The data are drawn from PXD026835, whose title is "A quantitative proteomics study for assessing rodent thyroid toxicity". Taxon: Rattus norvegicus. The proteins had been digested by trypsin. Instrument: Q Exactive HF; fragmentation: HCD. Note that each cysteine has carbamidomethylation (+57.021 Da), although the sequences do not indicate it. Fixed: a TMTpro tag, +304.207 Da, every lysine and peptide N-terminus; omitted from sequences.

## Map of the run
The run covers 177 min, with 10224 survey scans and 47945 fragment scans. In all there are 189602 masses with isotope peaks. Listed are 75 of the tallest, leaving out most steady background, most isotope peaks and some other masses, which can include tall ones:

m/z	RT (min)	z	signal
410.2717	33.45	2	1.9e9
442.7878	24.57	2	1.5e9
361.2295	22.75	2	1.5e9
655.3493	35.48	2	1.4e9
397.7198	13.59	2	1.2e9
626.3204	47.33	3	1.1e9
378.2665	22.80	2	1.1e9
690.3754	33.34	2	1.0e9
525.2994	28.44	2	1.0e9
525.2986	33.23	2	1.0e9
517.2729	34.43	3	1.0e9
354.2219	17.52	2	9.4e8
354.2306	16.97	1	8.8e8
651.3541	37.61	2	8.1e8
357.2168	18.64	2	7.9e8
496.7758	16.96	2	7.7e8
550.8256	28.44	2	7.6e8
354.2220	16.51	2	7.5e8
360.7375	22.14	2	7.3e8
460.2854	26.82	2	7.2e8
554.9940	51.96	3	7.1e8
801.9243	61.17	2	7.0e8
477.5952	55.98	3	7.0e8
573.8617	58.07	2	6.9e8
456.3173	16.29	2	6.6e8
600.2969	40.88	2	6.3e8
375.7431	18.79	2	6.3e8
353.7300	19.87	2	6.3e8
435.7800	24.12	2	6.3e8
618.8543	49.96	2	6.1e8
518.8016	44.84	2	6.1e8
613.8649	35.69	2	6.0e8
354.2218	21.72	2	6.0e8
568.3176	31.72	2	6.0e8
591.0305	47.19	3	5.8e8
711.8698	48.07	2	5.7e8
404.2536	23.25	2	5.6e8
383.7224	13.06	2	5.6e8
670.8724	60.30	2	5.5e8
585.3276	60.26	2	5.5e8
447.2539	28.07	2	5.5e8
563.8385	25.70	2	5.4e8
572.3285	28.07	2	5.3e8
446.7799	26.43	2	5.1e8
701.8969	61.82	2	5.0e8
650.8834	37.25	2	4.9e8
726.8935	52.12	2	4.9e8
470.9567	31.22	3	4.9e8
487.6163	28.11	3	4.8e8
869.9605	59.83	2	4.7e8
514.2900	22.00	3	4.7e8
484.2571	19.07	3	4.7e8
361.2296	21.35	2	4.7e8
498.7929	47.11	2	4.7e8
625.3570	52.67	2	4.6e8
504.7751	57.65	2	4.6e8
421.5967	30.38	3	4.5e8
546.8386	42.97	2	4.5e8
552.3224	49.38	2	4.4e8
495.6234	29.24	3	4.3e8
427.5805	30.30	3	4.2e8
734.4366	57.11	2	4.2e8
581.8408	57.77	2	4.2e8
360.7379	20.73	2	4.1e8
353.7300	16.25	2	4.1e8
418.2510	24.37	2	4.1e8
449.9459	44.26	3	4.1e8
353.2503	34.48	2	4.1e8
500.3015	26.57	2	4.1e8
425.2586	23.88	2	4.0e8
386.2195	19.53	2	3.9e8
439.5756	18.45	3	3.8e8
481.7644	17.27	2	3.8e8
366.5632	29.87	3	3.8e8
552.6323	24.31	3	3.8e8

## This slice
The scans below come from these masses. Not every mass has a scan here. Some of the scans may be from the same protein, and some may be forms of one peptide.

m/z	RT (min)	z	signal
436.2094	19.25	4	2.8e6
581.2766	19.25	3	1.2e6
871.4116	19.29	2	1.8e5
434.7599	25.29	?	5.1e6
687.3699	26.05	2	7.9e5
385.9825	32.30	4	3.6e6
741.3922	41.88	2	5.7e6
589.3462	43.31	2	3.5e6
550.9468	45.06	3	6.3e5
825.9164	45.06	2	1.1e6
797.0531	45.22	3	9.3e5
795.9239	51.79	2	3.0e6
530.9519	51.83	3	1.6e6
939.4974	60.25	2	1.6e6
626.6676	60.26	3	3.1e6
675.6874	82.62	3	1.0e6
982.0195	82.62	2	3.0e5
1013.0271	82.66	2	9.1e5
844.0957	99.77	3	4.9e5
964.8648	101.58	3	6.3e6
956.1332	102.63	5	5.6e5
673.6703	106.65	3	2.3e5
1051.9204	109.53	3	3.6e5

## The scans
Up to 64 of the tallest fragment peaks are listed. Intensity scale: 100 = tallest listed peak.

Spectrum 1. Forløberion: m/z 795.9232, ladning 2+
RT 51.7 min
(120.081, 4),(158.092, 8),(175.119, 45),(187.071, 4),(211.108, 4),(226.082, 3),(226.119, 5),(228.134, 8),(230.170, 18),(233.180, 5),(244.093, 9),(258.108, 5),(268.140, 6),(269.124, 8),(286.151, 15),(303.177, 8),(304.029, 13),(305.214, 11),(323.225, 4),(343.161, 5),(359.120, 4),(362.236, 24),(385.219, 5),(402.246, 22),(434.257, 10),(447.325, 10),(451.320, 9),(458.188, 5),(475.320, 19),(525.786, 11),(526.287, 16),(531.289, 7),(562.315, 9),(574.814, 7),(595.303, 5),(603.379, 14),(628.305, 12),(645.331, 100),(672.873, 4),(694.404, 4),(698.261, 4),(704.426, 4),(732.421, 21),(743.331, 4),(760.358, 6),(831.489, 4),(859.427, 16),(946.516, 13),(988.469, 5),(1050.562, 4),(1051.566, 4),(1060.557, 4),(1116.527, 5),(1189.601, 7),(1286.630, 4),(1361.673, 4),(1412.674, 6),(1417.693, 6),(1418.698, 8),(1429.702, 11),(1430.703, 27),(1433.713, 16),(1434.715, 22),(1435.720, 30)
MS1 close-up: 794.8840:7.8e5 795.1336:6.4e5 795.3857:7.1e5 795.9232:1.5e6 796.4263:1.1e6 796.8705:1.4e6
Candidates:
1. GIQEVDNEVQR 99%
From: ATP-binding cassette, subfamily A (ABC1), member 8a (Abca8a, D3ZCF8)
Matched peaks:
* 645.331 = y5
* 175.119 = y1
* 362.236 = b1
* 402.246 = y3
* 732.421 = b4
* 475.320 = b2
* 859.427 = y7
* 286.151 = y2-NH3
* 603.379 = b3
* 946.516 = b6
* 628.305 = y5-NH3
* 305.214 = tag ion
* 447.325 = a2
* 244.093 = int. NE
* 303.177 = y2
* 158.092 = y1-NH3
* 228.134 = int. VQ
* 531.289 = y4
* 1189.601 = b8
* 760.358 = y6
* 258.108 = int. QE
* 988.469 = y8
* 385.219 = y3-NH3
* 343.161 = int. NEV
* 1116.527 = y9
* 458.188 = int. EVDN
* 359.120 = int. DNE
* 1060.557 = b7
* 704.426 = a4
* 831.489 = b5
* 743.331 = y6-NH3
* 226.082 = int. NE-H2O

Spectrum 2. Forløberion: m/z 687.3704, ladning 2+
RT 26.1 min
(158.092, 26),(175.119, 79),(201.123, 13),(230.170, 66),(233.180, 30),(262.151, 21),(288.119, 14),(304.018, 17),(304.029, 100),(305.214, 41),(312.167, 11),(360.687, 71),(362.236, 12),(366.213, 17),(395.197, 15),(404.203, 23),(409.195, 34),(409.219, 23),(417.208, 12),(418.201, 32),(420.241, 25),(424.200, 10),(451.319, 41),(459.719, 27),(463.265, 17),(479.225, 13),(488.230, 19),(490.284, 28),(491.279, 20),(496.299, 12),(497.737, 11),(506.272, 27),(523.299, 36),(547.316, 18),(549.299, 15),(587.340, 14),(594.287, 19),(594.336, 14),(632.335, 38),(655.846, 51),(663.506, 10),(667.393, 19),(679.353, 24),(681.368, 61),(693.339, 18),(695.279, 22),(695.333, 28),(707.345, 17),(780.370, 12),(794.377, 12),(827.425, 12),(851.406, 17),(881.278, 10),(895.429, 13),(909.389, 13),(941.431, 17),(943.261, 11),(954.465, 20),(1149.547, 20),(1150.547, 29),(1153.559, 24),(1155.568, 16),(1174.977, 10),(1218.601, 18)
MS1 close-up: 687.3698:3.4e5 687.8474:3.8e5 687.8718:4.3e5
Candidates:
1. GGQCSEK 90%
From: Complement factor properdin (Cfp, A0ABZ3NNK5)
Matched peaks:
* 451.319 = y1
* 305.214 = tag ion
* 679.353 = a4
* 667.393 = y3
* 547.316 = b3
* 707.345 = b4
* 794.377 = b5
* 362.236 = b1
* 827.425 = y4

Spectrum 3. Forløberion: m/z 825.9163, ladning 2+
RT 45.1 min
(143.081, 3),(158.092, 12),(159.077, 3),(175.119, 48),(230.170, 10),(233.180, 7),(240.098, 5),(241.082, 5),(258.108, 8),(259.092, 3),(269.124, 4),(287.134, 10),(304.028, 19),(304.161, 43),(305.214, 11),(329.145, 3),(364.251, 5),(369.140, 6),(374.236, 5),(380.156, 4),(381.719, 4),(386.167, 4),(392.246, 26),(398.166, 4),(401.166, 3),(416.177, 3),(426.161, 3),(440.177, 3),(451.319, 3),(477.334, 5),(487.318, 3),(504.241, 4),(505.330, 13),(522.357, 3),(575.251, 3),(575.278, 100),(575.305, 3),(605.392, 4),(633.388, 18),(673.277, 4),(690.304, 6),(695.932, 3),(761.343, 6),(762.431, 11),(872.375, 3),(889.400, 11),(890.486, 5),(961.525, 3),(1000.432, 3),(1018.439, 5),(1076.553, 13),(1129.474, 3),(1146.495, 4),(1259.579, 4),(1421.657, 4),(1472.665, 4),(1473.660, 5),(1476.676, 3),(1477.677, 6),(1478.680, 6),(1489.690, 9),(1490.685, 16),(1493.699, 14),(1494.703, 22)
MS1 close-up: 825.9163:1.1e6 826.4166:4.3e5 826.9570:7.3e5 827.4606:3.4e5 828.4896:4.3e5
Candidates:
1. SLQEQADAAEER 99%
From: a variant or close relative of Tropomyosin alpha-3 chain (Tpm3, Q63610)
Matched peaks:
* 575.278 = y5
* 175.119 = y1
* 304.161 = y2
* 392.246 = b1
* 633.388 = b3
* 505.330 = b2
* 1076.553 = b7
* 158.092 = y1-NH3
* 889.400 = y8
* 762.431 = b4
* 305.214 = tag ion
* 287.134 = y2-NH3
* 258.108 = int. QE
* 690.304 = y6
* 761.343 = y7
* 890.486 = b5
* 240.098 = int. QE-H2O
* 1018.439 = y9
* 477.334 = a2
* 364.251 = a1
* 241.082 = int. EE-H2O
* 1146.495 = y10
* 504.241 = y4
* 1259.579 = y11
* 605.392 = a3
* 386.167 = int. QEQ
* 673.277 = y6-NH3
* 143.081 = int. AA
* 961.525 = b6
* 416.177 = y3-NH3
* 259.092 = int. EE
* 487.318 = b2-H2O
* 401.166 = int. AAEE
* 329.145 = int. EQA
* 872.375 = y8-NH3
* 1129.474 = y10-NH3
* 1000.432 = y9-H2O

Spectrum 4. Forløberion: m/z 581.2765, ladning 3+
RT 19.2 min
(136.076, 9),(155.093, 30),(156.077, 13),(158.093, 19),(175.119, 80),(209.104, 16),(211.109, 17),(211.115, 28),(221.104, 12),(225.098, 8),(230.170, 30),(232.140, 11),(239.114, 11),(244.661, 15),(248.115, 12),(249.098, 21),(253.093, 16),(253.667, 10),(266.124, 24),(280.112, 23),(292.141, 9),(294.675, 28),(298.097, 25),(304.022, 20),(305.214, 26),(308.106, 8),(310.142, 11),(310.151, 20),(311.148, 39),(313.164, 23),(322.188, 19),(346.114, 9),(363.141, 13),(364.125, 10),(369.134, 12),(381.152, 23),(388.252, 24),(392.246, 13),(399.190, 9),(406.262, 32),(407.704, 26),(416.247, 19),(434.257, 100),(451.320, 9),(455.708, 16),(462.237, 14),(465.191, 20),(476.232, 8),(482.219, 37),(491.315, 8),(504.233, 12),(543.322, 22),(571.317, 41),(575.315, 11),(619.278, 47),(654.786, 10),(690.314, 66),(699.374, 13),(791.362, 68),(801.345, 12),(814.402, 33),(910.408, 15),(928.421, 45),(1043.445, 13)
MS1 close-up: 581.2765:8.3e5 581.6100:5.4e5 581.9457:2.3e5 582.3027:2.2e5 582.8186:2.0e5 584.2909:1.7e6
Candidates:
1. EHQDHTAHCFR 99%
From: ATP-binding cassette, subfamily A (ABC1), member 8a (Abca8a, D3ZCF8)
Matched peaks:
* 434.257 = b1
* 175.119 = y1
* 791.362 = y6
* 690.314 = y5
* 619.278 = y4
* 928.421 = y7
* 571.317 = b2
* 482.219 = y3
* 814.402 = b4
* 406.262 = a1
* 407.704 = b4 2+
* 305.214 = tag ion
* 298.097 = int. HC
* 266.124 = int. HQ
* 280.112 = int. CF-CO
* 381.152 = int. HQD
* 543.322 = a2
* 465.191 = y3-NH3
* 310.151 = int. HTA
* 322.188 = y2
* 158.093 = y1-NH3
* 253.093 = int. DH
* 455.708 = y7-H2O 2+
* 209.104 = int. AH
* 910.408 = y7-H2O
* 1043.445 = y8
* 699.374 = b3
* 221.104 = int. HT-H2O
* 369.134 = int. AHC
* 239.114 = int. HT
* 310.142 = y4 2+
* 654.786 = y10 2+
* 292.141 = int. HTA-H2O
* 399.190 = b4-NH3 2+
* 476.232 = b5 2+
* 308.106 = int. CF
* 225.098 = int. DH-CO

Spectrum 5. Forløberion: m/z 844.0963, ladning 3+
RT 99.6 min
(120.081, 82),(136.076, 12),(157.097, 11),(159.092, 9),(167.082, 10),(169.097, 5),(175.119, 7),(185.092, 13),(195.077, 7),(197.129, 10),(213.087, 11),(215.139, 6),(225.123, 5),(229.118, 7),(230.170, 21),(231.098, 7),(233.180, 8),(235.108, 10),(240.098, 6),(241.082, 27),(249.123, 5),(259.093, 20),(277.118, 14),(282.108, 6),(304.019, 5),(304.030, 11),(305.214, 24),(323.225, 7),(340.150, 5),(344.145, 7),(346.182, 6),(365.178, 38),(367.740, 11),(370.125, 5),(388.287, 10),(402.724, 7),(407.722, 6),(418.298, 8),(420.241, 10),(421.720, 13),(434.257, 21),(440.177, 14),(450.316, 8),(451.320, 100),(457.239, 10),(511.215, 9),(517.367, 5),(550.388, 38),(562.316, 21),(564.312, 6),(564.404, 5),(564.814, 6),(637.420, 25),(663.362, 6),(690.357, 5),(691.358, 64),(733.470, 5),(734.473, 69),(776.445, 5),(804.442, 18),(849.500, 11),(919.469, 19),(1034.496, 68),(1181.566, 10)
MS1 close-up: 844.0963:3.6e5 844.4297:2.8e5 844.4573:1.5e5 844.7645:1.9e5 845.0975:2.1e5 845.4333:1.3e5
Candidates:
1. EQELDDFEEELDPSVK 99%
From: ATP-binding cassette, subfamily A (ABC1), member 8a (Abca8a, D3ZCF8)
Matched peaks:
* 451.320 = y1
* 120.081 = imm(F)
* 734.473 = y4
* 1034.496 = b6
* 691.358 = b3
* 550.388 = y2
* 241.082 = int. EE-H2O
* 637.420 = y3
* 305.214 = tag ion
* 434.257 = b1
* 562.316 = b2
* 259.093 = int. EE
* 919.469 = b5
* 804.442 = b4
* 277.118 = int. FE
* 185.092 = int. PS
* 849.500 = y5
* 157.097 = int. PS-CO
* 213.087 = int. DP
* 367.740 = y4 2+
* 167.082 = int. PS-H2O
* 1181.566 = b7
* 344.145 = int. LDD
* 229.118 = int. LD
* 231.098 = int. EE-CO
* 663.362 = a3
* 249.123 = int. FE-CO
* 776.445 = a4

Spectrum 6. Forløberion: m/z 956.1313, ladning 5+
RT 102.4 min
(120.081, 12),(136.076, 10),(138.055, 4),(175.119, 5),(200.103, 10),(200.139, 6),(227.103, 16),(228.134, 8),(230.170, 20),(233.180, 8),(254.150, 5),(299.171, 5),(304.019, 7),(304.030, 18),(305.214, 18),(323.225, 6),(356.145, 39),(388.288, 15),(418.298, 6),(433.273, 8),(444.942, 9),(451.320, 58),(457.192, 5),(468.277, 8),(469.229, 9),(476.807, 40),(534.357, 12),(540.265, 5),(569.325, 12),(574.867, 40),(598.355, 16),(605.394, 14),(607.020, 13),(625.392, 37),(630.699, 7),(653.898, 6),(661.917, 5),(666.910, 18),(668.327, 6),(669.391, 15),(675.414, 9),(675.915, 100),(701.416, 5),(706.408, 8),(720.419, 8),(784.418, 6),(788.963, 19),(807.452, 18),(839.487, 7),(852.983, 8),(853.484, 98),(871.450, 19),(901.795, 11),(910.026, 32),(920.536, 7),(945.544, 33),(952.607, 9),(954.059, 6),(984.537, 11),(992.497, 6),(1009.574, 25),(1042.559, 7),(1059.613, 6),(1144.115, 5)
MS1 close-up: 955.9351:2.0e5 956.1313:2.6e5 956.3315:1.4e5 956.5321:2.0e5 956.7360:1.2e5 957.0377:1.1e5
Candidates: no peptide assigned

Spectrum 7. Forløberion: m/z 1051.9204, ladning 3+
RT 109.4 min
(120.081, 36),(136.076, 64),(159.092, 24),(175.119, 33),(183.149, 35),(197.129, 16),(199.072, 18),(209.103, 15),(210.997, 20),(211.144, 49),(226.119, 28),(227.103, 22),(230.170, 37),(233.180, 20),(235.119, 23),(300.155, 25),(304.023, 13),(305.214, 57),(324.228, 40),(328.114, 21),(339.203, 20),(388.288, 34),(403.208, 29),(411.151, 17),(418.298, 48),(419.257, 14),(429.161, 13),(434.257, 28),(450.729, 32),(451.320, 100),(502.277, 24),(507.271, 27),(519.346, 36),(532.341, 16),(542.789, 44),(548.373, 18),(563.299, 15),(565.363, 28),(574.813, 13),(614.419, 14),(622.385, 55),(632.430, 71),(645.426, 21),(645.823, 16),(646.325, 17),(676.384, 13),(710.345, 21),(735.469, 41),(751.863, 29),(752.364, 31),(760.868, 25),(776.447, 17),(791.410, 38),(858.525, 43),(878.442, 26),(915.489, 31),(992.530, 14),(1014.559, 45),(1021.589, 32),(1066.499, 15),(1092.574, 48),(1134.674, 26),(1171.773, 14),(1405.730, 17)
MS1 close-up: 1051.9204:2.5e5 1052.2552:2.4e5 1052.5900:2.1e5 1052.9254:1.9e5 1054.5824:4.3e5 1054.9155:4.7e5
Candidates:
1. LTLPEYLPPHAVIYIDVPVSEIQSR 90%
From: NADH dehydrogenase [ubiquinone] 1 alpha subcomplex subunit 10, mitochondrial (Ndufa10, Q561S0)
Matched peaks:
* 632.430 = b3
* 136.076 = imm(Y)
* 305.214 = tag ion
* 418.298 = b1
* 1014.559 = y9
* 858.525 = b5
* 519.346 = b2
* 175.119 = y1
* 1021.589 = b6
* 915.489 = y8
* 403.208 = int. PPHA
* 1134.674 = b7
* 502.277 = int. PPHAV
* 1405.730 = y12
* 614.419 = b3-H2O

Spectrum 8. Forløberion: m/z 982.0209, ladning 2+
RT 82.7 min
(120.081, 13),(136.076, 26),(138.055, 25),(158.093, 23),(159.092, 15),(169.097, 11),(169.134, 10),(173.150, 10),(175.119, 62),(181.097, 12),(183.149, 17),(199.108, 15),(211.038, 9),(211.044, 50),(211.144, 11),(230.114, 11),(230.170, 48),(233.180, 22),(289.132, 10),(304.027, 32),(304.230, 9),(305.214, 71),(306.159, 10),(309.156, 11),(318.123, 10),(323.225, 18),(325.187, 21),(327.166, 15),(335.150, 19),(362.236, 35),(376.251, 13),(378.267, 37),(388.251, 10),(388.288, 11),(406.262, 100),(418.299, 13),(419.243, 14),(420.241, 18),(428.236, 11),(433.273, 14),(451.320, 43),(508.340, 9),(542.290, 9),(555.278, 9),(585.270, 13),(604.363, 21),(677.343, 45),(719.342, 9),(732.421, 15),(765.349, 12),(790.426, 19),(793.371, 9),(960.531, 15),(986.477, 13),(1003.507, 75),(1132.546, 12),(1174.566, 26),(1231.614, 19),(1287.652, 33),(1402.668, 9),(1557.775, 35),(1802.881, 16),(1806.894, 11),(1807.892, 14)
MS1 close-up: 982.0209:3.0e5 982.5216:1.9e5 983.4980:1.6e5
Candidates:
1. TPTQVEPLNMEIMR 99%
From: ATP-binding cassette, subfamily A (ABC1), member 8a (Abca8a, D3ZCF8)
Matched peaks:
* 406.262 = b1
* 1003.507 = y8
* 305.214 = tag ion
* 175.119 = y1
* 378.267 = a1
* 1557.775 = y13
* 158.093 = y1-NH3
* 325.187 = int. PLN
* 604.363 = b3
* 1231.614 = y10
* 732.421 = b4
* 327.166 = int. PTQ
* 960.531 = b6
* 419.243 = y3
* 986.477 = y8-NH3
* 585.270 = int. PLNME
* 1132.546 = y9
* 309.156 = int. PTQ-H2O
* 289.132 = y2-NH3
* 306.159 = y2
* 555.278 = int. PTQVE
* 793.371 = y6

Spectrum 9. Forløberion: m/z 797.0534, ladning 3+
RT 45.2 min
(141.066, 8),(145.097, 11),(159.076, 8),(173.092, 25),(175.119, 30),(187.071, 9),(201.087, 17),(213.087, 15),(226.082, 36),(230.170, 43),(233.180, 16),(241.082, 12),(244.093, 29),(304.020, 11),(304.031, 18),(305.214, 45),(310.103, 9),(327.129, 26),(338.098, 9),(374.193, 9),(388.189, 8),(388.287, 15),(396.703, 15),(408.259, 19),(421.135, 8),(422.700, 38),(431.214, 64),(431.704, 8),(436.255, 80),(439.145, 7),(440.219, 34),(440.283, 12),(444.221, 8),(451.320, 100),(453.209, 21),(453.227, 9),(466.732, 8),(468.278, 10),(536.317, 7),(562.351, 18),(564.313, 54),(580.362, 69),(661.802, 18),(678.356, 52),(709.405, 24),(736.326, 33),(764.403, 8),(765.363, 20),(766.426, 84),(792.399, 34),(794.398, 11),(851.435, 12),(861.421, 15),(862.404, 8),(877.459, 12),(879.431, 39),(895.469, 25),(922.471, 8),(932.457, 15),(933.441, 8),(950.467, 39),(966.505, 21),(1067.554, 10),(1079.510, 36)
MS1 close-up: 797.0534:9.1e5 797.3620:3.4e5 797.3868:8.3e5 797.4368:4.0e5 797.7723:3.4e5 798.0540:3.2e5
Candidates:
1. MQNNSAENETAEGEEK 99%
From: Non-muscle caldesmon (Cald1, Q62736)
Matched peaks:
* 451.320 = y1
* 766.426 = y4
* 436.255 = b1
* 580.362 = y2
* 564.313 = b2
* 678.356 = b3
* 305.214 = tag ion
* 879.431 = b5
* 950.467 = b6
* 1079.510 = b7
* 226.082 = int. EN-H2O
* 792.399 = b4
* 244.093 = int. EN
* 895.469 = y5
* 173.092 = int. TA
* 709.405 = y3
* 966.505 = y6
* 408.259 = a1
* 562.351 = y2-H2O
* 201.087 = int. AE
* 932.457 = b6-H2O
* 861.421 = b5-H2O
* 877.459 = y5-H2O
* 851.435 = a5
* 145.097 = int. TA-CO
* 1067.554 = y7
* 187.071 = int. EG
* 764.403 = a4
* 141.066 = int. SA-H2O
* 933.441 = b6-NH3
* 159.076 = int. SA
* 862.404 = b5-NH3
* 922.471 = a6
* 536.317 = a2

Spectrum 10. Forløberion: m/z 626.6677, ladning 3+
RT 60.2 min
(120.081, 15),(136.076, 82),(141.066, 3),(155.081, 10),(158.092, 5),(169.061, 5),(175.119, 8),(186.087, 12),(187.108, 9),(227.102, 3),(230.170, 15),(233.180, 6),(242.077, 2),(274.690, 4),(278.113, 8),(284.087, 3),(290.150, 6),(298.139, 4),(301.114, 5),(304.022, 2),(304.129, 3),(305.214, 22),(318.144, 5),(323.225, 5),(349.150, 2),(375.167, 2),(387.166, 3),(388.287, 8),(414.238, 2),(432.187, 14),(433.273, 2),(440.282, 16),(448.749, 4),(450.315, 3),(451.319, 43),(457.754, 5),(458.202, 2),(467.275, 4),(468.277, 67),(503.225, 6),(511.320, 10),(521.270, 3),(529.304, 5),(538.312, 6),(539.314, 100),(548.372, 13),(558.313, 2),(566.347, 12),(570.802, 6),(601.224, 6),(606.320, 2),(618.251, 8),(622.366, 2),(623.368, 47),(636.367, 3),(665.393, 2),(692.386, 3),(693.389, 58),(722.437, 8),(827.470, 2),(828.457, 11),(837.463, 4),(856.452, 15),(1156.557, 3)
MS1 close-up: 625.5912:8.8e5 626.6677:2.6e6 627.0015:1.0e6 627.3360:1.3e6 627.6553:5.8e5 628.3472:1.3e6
Candidates:
1. YAPGYNADVGDK 99%
From: NADH dehydrogenase [ubiquinone] 1 alpha subcomplex subunit 10, mitochondrial (Ndufa10, Q561S0)
Matched peaks:
* 539.314 = b2
* 136.076 = imm(Y)
* 468.277 = b1
* 693.389 = b4
* 623.368 = y3
* 451.319 = y1
* 305.214 = tag ion
* 440.282 = a1
* 856.452 = b5
* 432.187 = int. PGYN
* 186.087 = int. NA
* 566.347 = y2
* 828.457 = a5
* 155.081 = int. PG
* 511.320 = a2
* 722.437 = y4
* 278.113 = int. YN
* 618.251 = int. PGYNAD
* 503.225 = int. PGYNA
* 158.092 = int. NA-CO
* 318.144 = int. PGY
* 301.114 = int. NAD
* 837.463 = y5
* 1156.557 = b8
* 636.367 = b3
* 665.393 = a4
* 349.150 = int. YNA

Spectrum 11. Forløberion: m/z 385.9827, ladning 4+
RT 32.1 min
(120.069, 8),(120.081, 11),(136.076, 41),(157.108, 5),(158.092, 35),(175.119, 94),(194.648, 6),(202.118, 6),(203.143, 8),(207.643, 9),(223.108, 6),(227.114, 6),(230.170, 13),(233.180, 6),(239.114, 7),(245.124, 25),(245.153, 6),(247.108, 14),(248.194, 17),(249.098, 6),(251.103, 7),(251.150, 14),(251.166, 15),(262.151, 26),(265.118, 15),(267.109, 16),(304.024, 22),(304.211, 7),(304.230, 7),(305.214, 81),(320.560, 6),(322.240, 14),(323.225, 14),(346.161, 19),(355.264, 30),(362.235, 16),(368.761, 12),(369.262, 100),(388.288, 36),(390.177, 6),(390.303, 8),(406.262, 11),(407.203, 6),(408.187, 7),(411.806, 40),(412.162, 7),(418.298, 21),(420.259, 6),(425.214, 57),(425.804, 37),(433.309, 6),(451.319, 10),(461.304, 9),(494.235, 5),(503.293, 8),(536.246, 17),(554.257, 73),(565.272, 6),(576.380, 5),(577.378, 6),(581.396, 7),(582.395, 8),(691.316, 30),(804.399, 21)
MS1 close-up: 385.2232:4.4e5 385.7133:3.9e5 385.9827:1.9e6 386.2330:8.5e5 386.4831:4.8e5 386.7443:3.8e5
Candidates:
1. KLHEYSR 99%
From: NADH dehydrogenase [ubiquinone] 1 alpha subcomplex subunit 10, mitochondrial (Ndufa10, Q561S0)
Matched peaks:
* 369.262 = b1 2+
* 175.119 = y1
* 305.214 = tag ion
* 554.257 = y4
* 425.214 = y3
* 136.076 = imm(Y)
* 425.804 = b2 2+
* 158.092 = y1-NH3
* 691.316 = y5
* 262.151 = y2
* 245.124 = y2-NH3
* 804.399 = y6
* 346.161 = y5 2+
* 536.246 = y4-H2O
* 267.109 = int. HE
* 251.150 = int. LH
* 408.187 = y3-NH3
* 251.103 = int. YS
* 239.114 = int. HE-CO
* 407.203 = y3-H2O
* 223.108 = int. YS-CO
* 249.098 = int. HE-H2O
* 157.108 = y1-H2O

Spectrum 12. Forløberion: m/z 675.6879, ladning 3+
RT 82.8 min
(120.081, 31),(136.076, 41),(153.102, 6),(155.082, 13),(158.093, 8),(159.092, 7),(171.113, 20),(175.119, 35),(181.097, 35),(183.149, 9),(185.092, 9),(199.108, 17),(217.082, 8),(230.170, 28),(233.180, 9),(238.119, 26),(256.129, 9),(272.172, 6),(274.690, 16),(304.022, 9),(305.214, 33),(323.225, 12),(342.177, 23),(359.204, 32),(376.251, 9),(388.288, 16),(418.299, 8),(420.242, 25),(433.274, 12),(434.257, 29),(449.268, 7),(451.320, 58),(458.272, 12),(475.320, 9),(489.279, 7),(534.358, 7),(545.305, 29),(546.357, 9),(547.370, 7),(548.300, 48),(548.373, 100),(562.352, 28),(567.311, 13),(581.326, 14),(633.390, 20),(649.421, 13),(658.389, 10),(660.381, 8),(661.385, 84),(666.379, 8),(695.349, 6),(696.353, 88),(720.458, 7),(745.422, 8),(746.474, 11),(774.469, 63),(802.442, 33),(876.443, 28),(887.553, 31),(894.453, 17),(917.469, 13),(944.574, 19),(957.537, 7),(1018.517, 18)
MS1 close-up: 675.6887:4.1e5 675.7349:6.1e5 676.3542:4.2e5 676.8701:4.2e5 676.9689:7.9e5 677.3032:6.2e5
Candidates:
1. EFDPTITDGSLSVPSR 99%
From: Non-muscle caldesmon (Cald1, Q62736)
Matched peaks:
* 696.353 = b3
* 175.119 = y1
* 802.442 = y8
* 305.214 = tag ion
* 359.204 = y3
* 120.081 = imm(F)
* 434.257 = b1
* 545.305 = y5
* 876.443 = b5-H2O
* 342.177 = y3-NH3
* 1018.517 = y10
* 894.453 = b5
* 581.326 = b2
* 917.469 = y9
* 458.272 = y4
* 658.389 = y6
* 158.093 = y1-NH3
* 745.422 = y7
Apparently also in the isolation window: DQLLLGPTYATPK (3+), giving y1 451.320, b2 548.300, y2 548.373, y3 649.421, b3 661.385, y4 720.458, b4 774.469, b5 887.553, b6 944.574

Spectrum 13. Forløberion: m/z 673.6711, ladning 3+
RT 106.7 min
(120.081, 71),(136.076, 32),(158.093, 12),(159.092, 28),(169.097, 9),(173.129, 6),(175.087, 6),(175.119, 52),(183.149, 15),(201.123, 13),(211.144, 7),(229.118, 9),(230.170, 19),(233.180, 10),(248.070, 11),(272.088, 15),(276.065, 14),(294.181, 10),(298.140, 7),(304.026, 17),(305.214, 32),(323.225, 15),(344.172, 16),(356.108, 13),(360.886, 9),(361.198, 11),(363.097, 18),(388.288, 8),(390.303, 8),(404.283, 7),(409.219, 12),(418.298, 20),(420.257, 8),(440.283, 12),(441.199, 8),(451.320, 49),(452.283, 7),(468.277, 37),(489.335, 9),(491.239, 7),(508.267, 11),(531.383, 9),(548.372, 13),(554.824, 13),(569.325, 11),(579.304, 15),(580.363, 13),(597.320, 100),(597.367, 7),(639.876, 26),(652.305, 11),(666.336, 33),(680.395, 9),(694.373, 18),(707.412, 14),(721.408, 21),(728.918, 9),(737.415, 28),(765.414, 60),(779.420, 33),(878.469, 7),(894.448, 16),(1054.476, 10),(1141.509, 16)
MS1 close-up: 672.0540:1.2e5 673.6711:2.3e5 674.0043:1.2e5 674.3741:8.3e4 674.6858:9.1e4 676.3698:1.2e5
Candidates:
1. YEPAISCDLSAFWR 99%
From: ATP-binding cassette, subfamily A (ABC1), member 8a (Abca8a, D3ZCF8)
Matched peaks:
* 597.320 = b2
* 120.081 = imm(F)
* 765.414 = b4
* 175.119 = y1
* 468.277 = b1
* 666.336 = y5
* 779.420 = y6
* 305.214 = tag ion
* 136.076 = imm(Y)
* 159.092 = imm(W)
* 737.415 = a4
* 363.097 = int. SCD
* 694.373 = b3
* 894.448 = y7
* 1141.509 = y9
* 344.172 = y2-NH3
* 579.304 = y4
* 276.065 = int. CD
* 201.123 = int. IS
* 158.093 = y1-NH3
* 440.283 = a1
* 508.267 = y3
* 361.198 = y2
* 248.070 = int. SC
* 569.325 = a2
* 1054.476 = y8
* 229.118 = int. DL
* 169.097 = int. PA
* 491.239 = y3-NH3
* 298.140 = int. EPA
* 173.129 = int. IS-CO

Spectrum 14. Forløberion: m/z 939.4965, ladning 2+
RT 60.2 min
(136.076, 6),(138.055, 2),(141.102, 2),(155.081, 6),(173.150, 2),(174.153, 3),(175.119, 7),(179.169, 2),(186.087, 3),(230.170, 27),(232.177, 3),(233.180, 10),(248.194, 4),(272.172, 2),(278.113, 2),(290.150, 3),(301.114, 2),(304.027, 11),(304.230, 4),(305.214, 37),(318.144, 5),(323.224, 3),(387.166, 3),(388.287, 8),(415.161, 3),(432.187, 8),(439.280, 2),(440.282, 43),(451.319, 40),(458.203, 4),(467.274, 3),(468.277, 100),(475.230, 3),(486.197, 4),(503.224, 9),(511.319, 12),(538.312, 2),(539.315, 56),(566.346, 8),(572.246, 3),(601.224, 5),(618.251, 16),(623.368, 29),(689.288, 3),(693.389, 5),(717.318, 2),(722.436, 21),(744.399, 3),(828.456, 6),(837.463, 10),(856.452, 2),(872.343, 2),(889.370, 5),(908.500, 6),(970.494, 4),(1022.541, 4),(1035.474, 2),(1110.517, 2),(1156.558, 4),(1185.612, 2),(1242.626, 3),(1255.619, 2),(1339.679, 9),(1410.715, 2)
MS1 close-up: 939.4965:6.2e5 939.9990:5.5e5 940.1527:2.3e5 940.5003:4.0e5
The same neutral mass as scan 10, at another charge and at about the same time. Recurring here: scan 10's b4, b5, b8, y1, y2, y3, y4 and y5.
Candidates:
1. YAPGYNADVGDK 99%
From: NADH dehydrogenase [ubiquinone] 1 alpha subcomplex subunit 10, mitochondrial (Ndufa10, Q561S0)
Matched peaks:
* 468.277 = b1
* 539.315 = b2
* 440.282 = a1
* 451.319 = y1
* 305.214 = tag ion
* 623.368 = y3
* 722.436 = y4
* 618.251 = int. PGYNAD
* 511.319 = a2
* 837.463 = y5
* 1339.679 = y10
* 503.224 = int. PGYNA
* 566.346 = y2
* 432.187 = int. PGYN
* 136.076 = imm(Y)
* 155.081 = int. PG
* 908.500 = y6
* 828.456 = a5
* 318.144 = int. PGY
* 693.389 = b4
* 1156.558 = b8
* 1022.541 = y7
* 970.494 = b6
* 1242.626 = y9
* 186.087 = int. NA
* 856.452 = b5
* 278.113 = int. YN
* 1410.715 = y11
* 301.114 = int. NAD
* 1255.619 = b9
* 1185.612 = y8

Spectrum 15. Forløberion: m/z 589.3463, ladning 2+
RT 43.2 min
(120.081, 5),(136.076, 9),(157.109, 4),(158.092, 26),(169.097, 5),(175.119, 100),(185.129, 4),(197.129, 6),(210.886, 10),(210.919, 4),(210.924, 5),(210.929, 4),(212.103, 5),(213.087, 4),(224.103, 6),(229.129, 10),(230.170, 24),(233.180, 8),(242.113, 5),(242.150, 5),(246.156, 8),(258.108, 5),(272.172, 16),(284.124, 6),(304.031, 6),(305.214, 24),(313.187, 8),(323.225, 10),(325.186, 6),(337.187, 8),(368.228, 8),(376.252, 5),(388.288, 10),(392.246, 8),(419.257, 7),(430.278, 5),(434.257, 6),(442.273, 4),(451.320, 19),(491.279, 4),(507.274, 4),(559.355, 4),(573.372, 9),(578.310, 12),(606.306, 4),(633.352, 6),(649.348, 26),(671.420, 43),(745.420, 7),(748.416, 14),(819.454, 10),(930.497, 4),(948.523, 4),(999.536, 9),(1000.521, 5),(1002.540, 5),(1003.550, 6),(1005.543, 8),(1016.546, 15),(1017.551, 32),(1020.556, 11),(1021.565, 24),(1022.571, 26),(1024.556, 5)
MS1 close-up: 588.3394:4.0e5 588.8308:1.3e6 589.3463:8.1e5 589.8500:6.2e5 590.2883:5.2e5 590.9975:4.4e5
Candidates:
1. SDAAVAIAR 99%
From: ATP-binding cassette, subfamily A (ABC1), member 8a (Abca8a, D3ZCF8)
Matched peaks:
* 175.119 = y1
* 671.420 = y7
* 649.348 = b4
* 158.092 = y1-NH3
* 305.214 = tag ion
* 748.416 = b5
* 578.310 = b3
* 819.454 = b6
* 229.129 = y2-NH3
* 246.156 = y2
* 392.246 = b1
* 313.187 = int. AAVA
* 258.108 = int. DAA
* 430.278 = y4
* 242.150 = int. AAV
* 507.274 = b2
* 157.109 = y1-H2O

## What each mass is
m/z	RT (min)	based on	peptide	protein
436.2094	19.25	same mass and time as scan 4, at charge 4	EHQDHTAHCFR	Abca8a
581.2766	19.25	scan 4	EHQDHTAHCFR	Abca8a
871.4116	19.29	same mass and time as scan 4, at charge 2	EHQDHTAHCFR	Abca8a
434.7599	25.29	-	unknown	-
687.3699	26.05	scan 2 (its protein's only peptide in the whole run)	GGQCSEK	Cfp (rests on one peptide)
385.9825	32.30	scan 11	KLHEYSR	Ndufa10
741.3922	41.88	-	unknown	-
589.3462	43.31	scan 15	SDAAVAIAR	Abca8a
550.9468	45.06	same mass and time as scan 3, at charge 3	SLQEQADAAEER	a variant or close relative of Tpm3
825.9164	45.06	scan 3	SLQEQADAAEER	a variant or close relative of Tpm3
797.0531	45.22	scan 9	MQNNSAENETAEGEEK	Cald1
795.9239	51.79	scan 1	GIQEVDNEVQR	Abca8a
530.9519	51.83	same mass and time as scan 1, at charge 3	GIQEVDNEVQR	Abca8a
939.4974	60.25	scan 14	YAPGYNADVGDK	Ndufa10
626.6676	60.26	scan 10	YAPGYNADVGDK	Ndufa10
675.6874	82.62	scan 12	EFDPTITDGSLSVPSR	Cald1
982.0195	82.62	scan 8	TPTQVEPLNMEIMR	Abca8a
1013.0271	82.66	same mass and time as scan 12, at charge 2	EFDPTITDGSLSVPSR	Cald1
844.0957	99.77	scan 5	EQELDDFEEELDPSVK	Abca8a
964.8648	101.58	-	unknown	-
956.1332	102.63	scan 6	unknown	-
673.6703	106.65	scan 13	YEPAISCDLSAFWR	Abca8a
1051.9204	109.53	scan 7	LTLPEYLPPHAVIYIDVPVSEIQSR	Ndufa10

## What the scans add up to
- Scans 1, 4, 5, 8, 13 and 15: 6 peptides of ATP-binding cassette, subfamily A (ABC1), member 8a (Abca8a, D3ZCF8). These scans cover residues 159-183, 593-603, 1395-1403, 1524-1537 and 1600-1615 of its 1624 residues.
- Scans 7, 10, 11 and 14: 3 peptides of NADH dehydrogenase [ubiquinone] 1 alpha subcomplex subunit 10, mitochondrial (Ndufa10, Q561S0). These scans cover residues 52-58, 193-217 and 339-350 of its 355 residues.
- Scans 9 and 12: 2 peptides of Non-muscle caldesmon (Cald1, Q62736). These scans cover residues 114-129 and 131-146 of its 531 residues.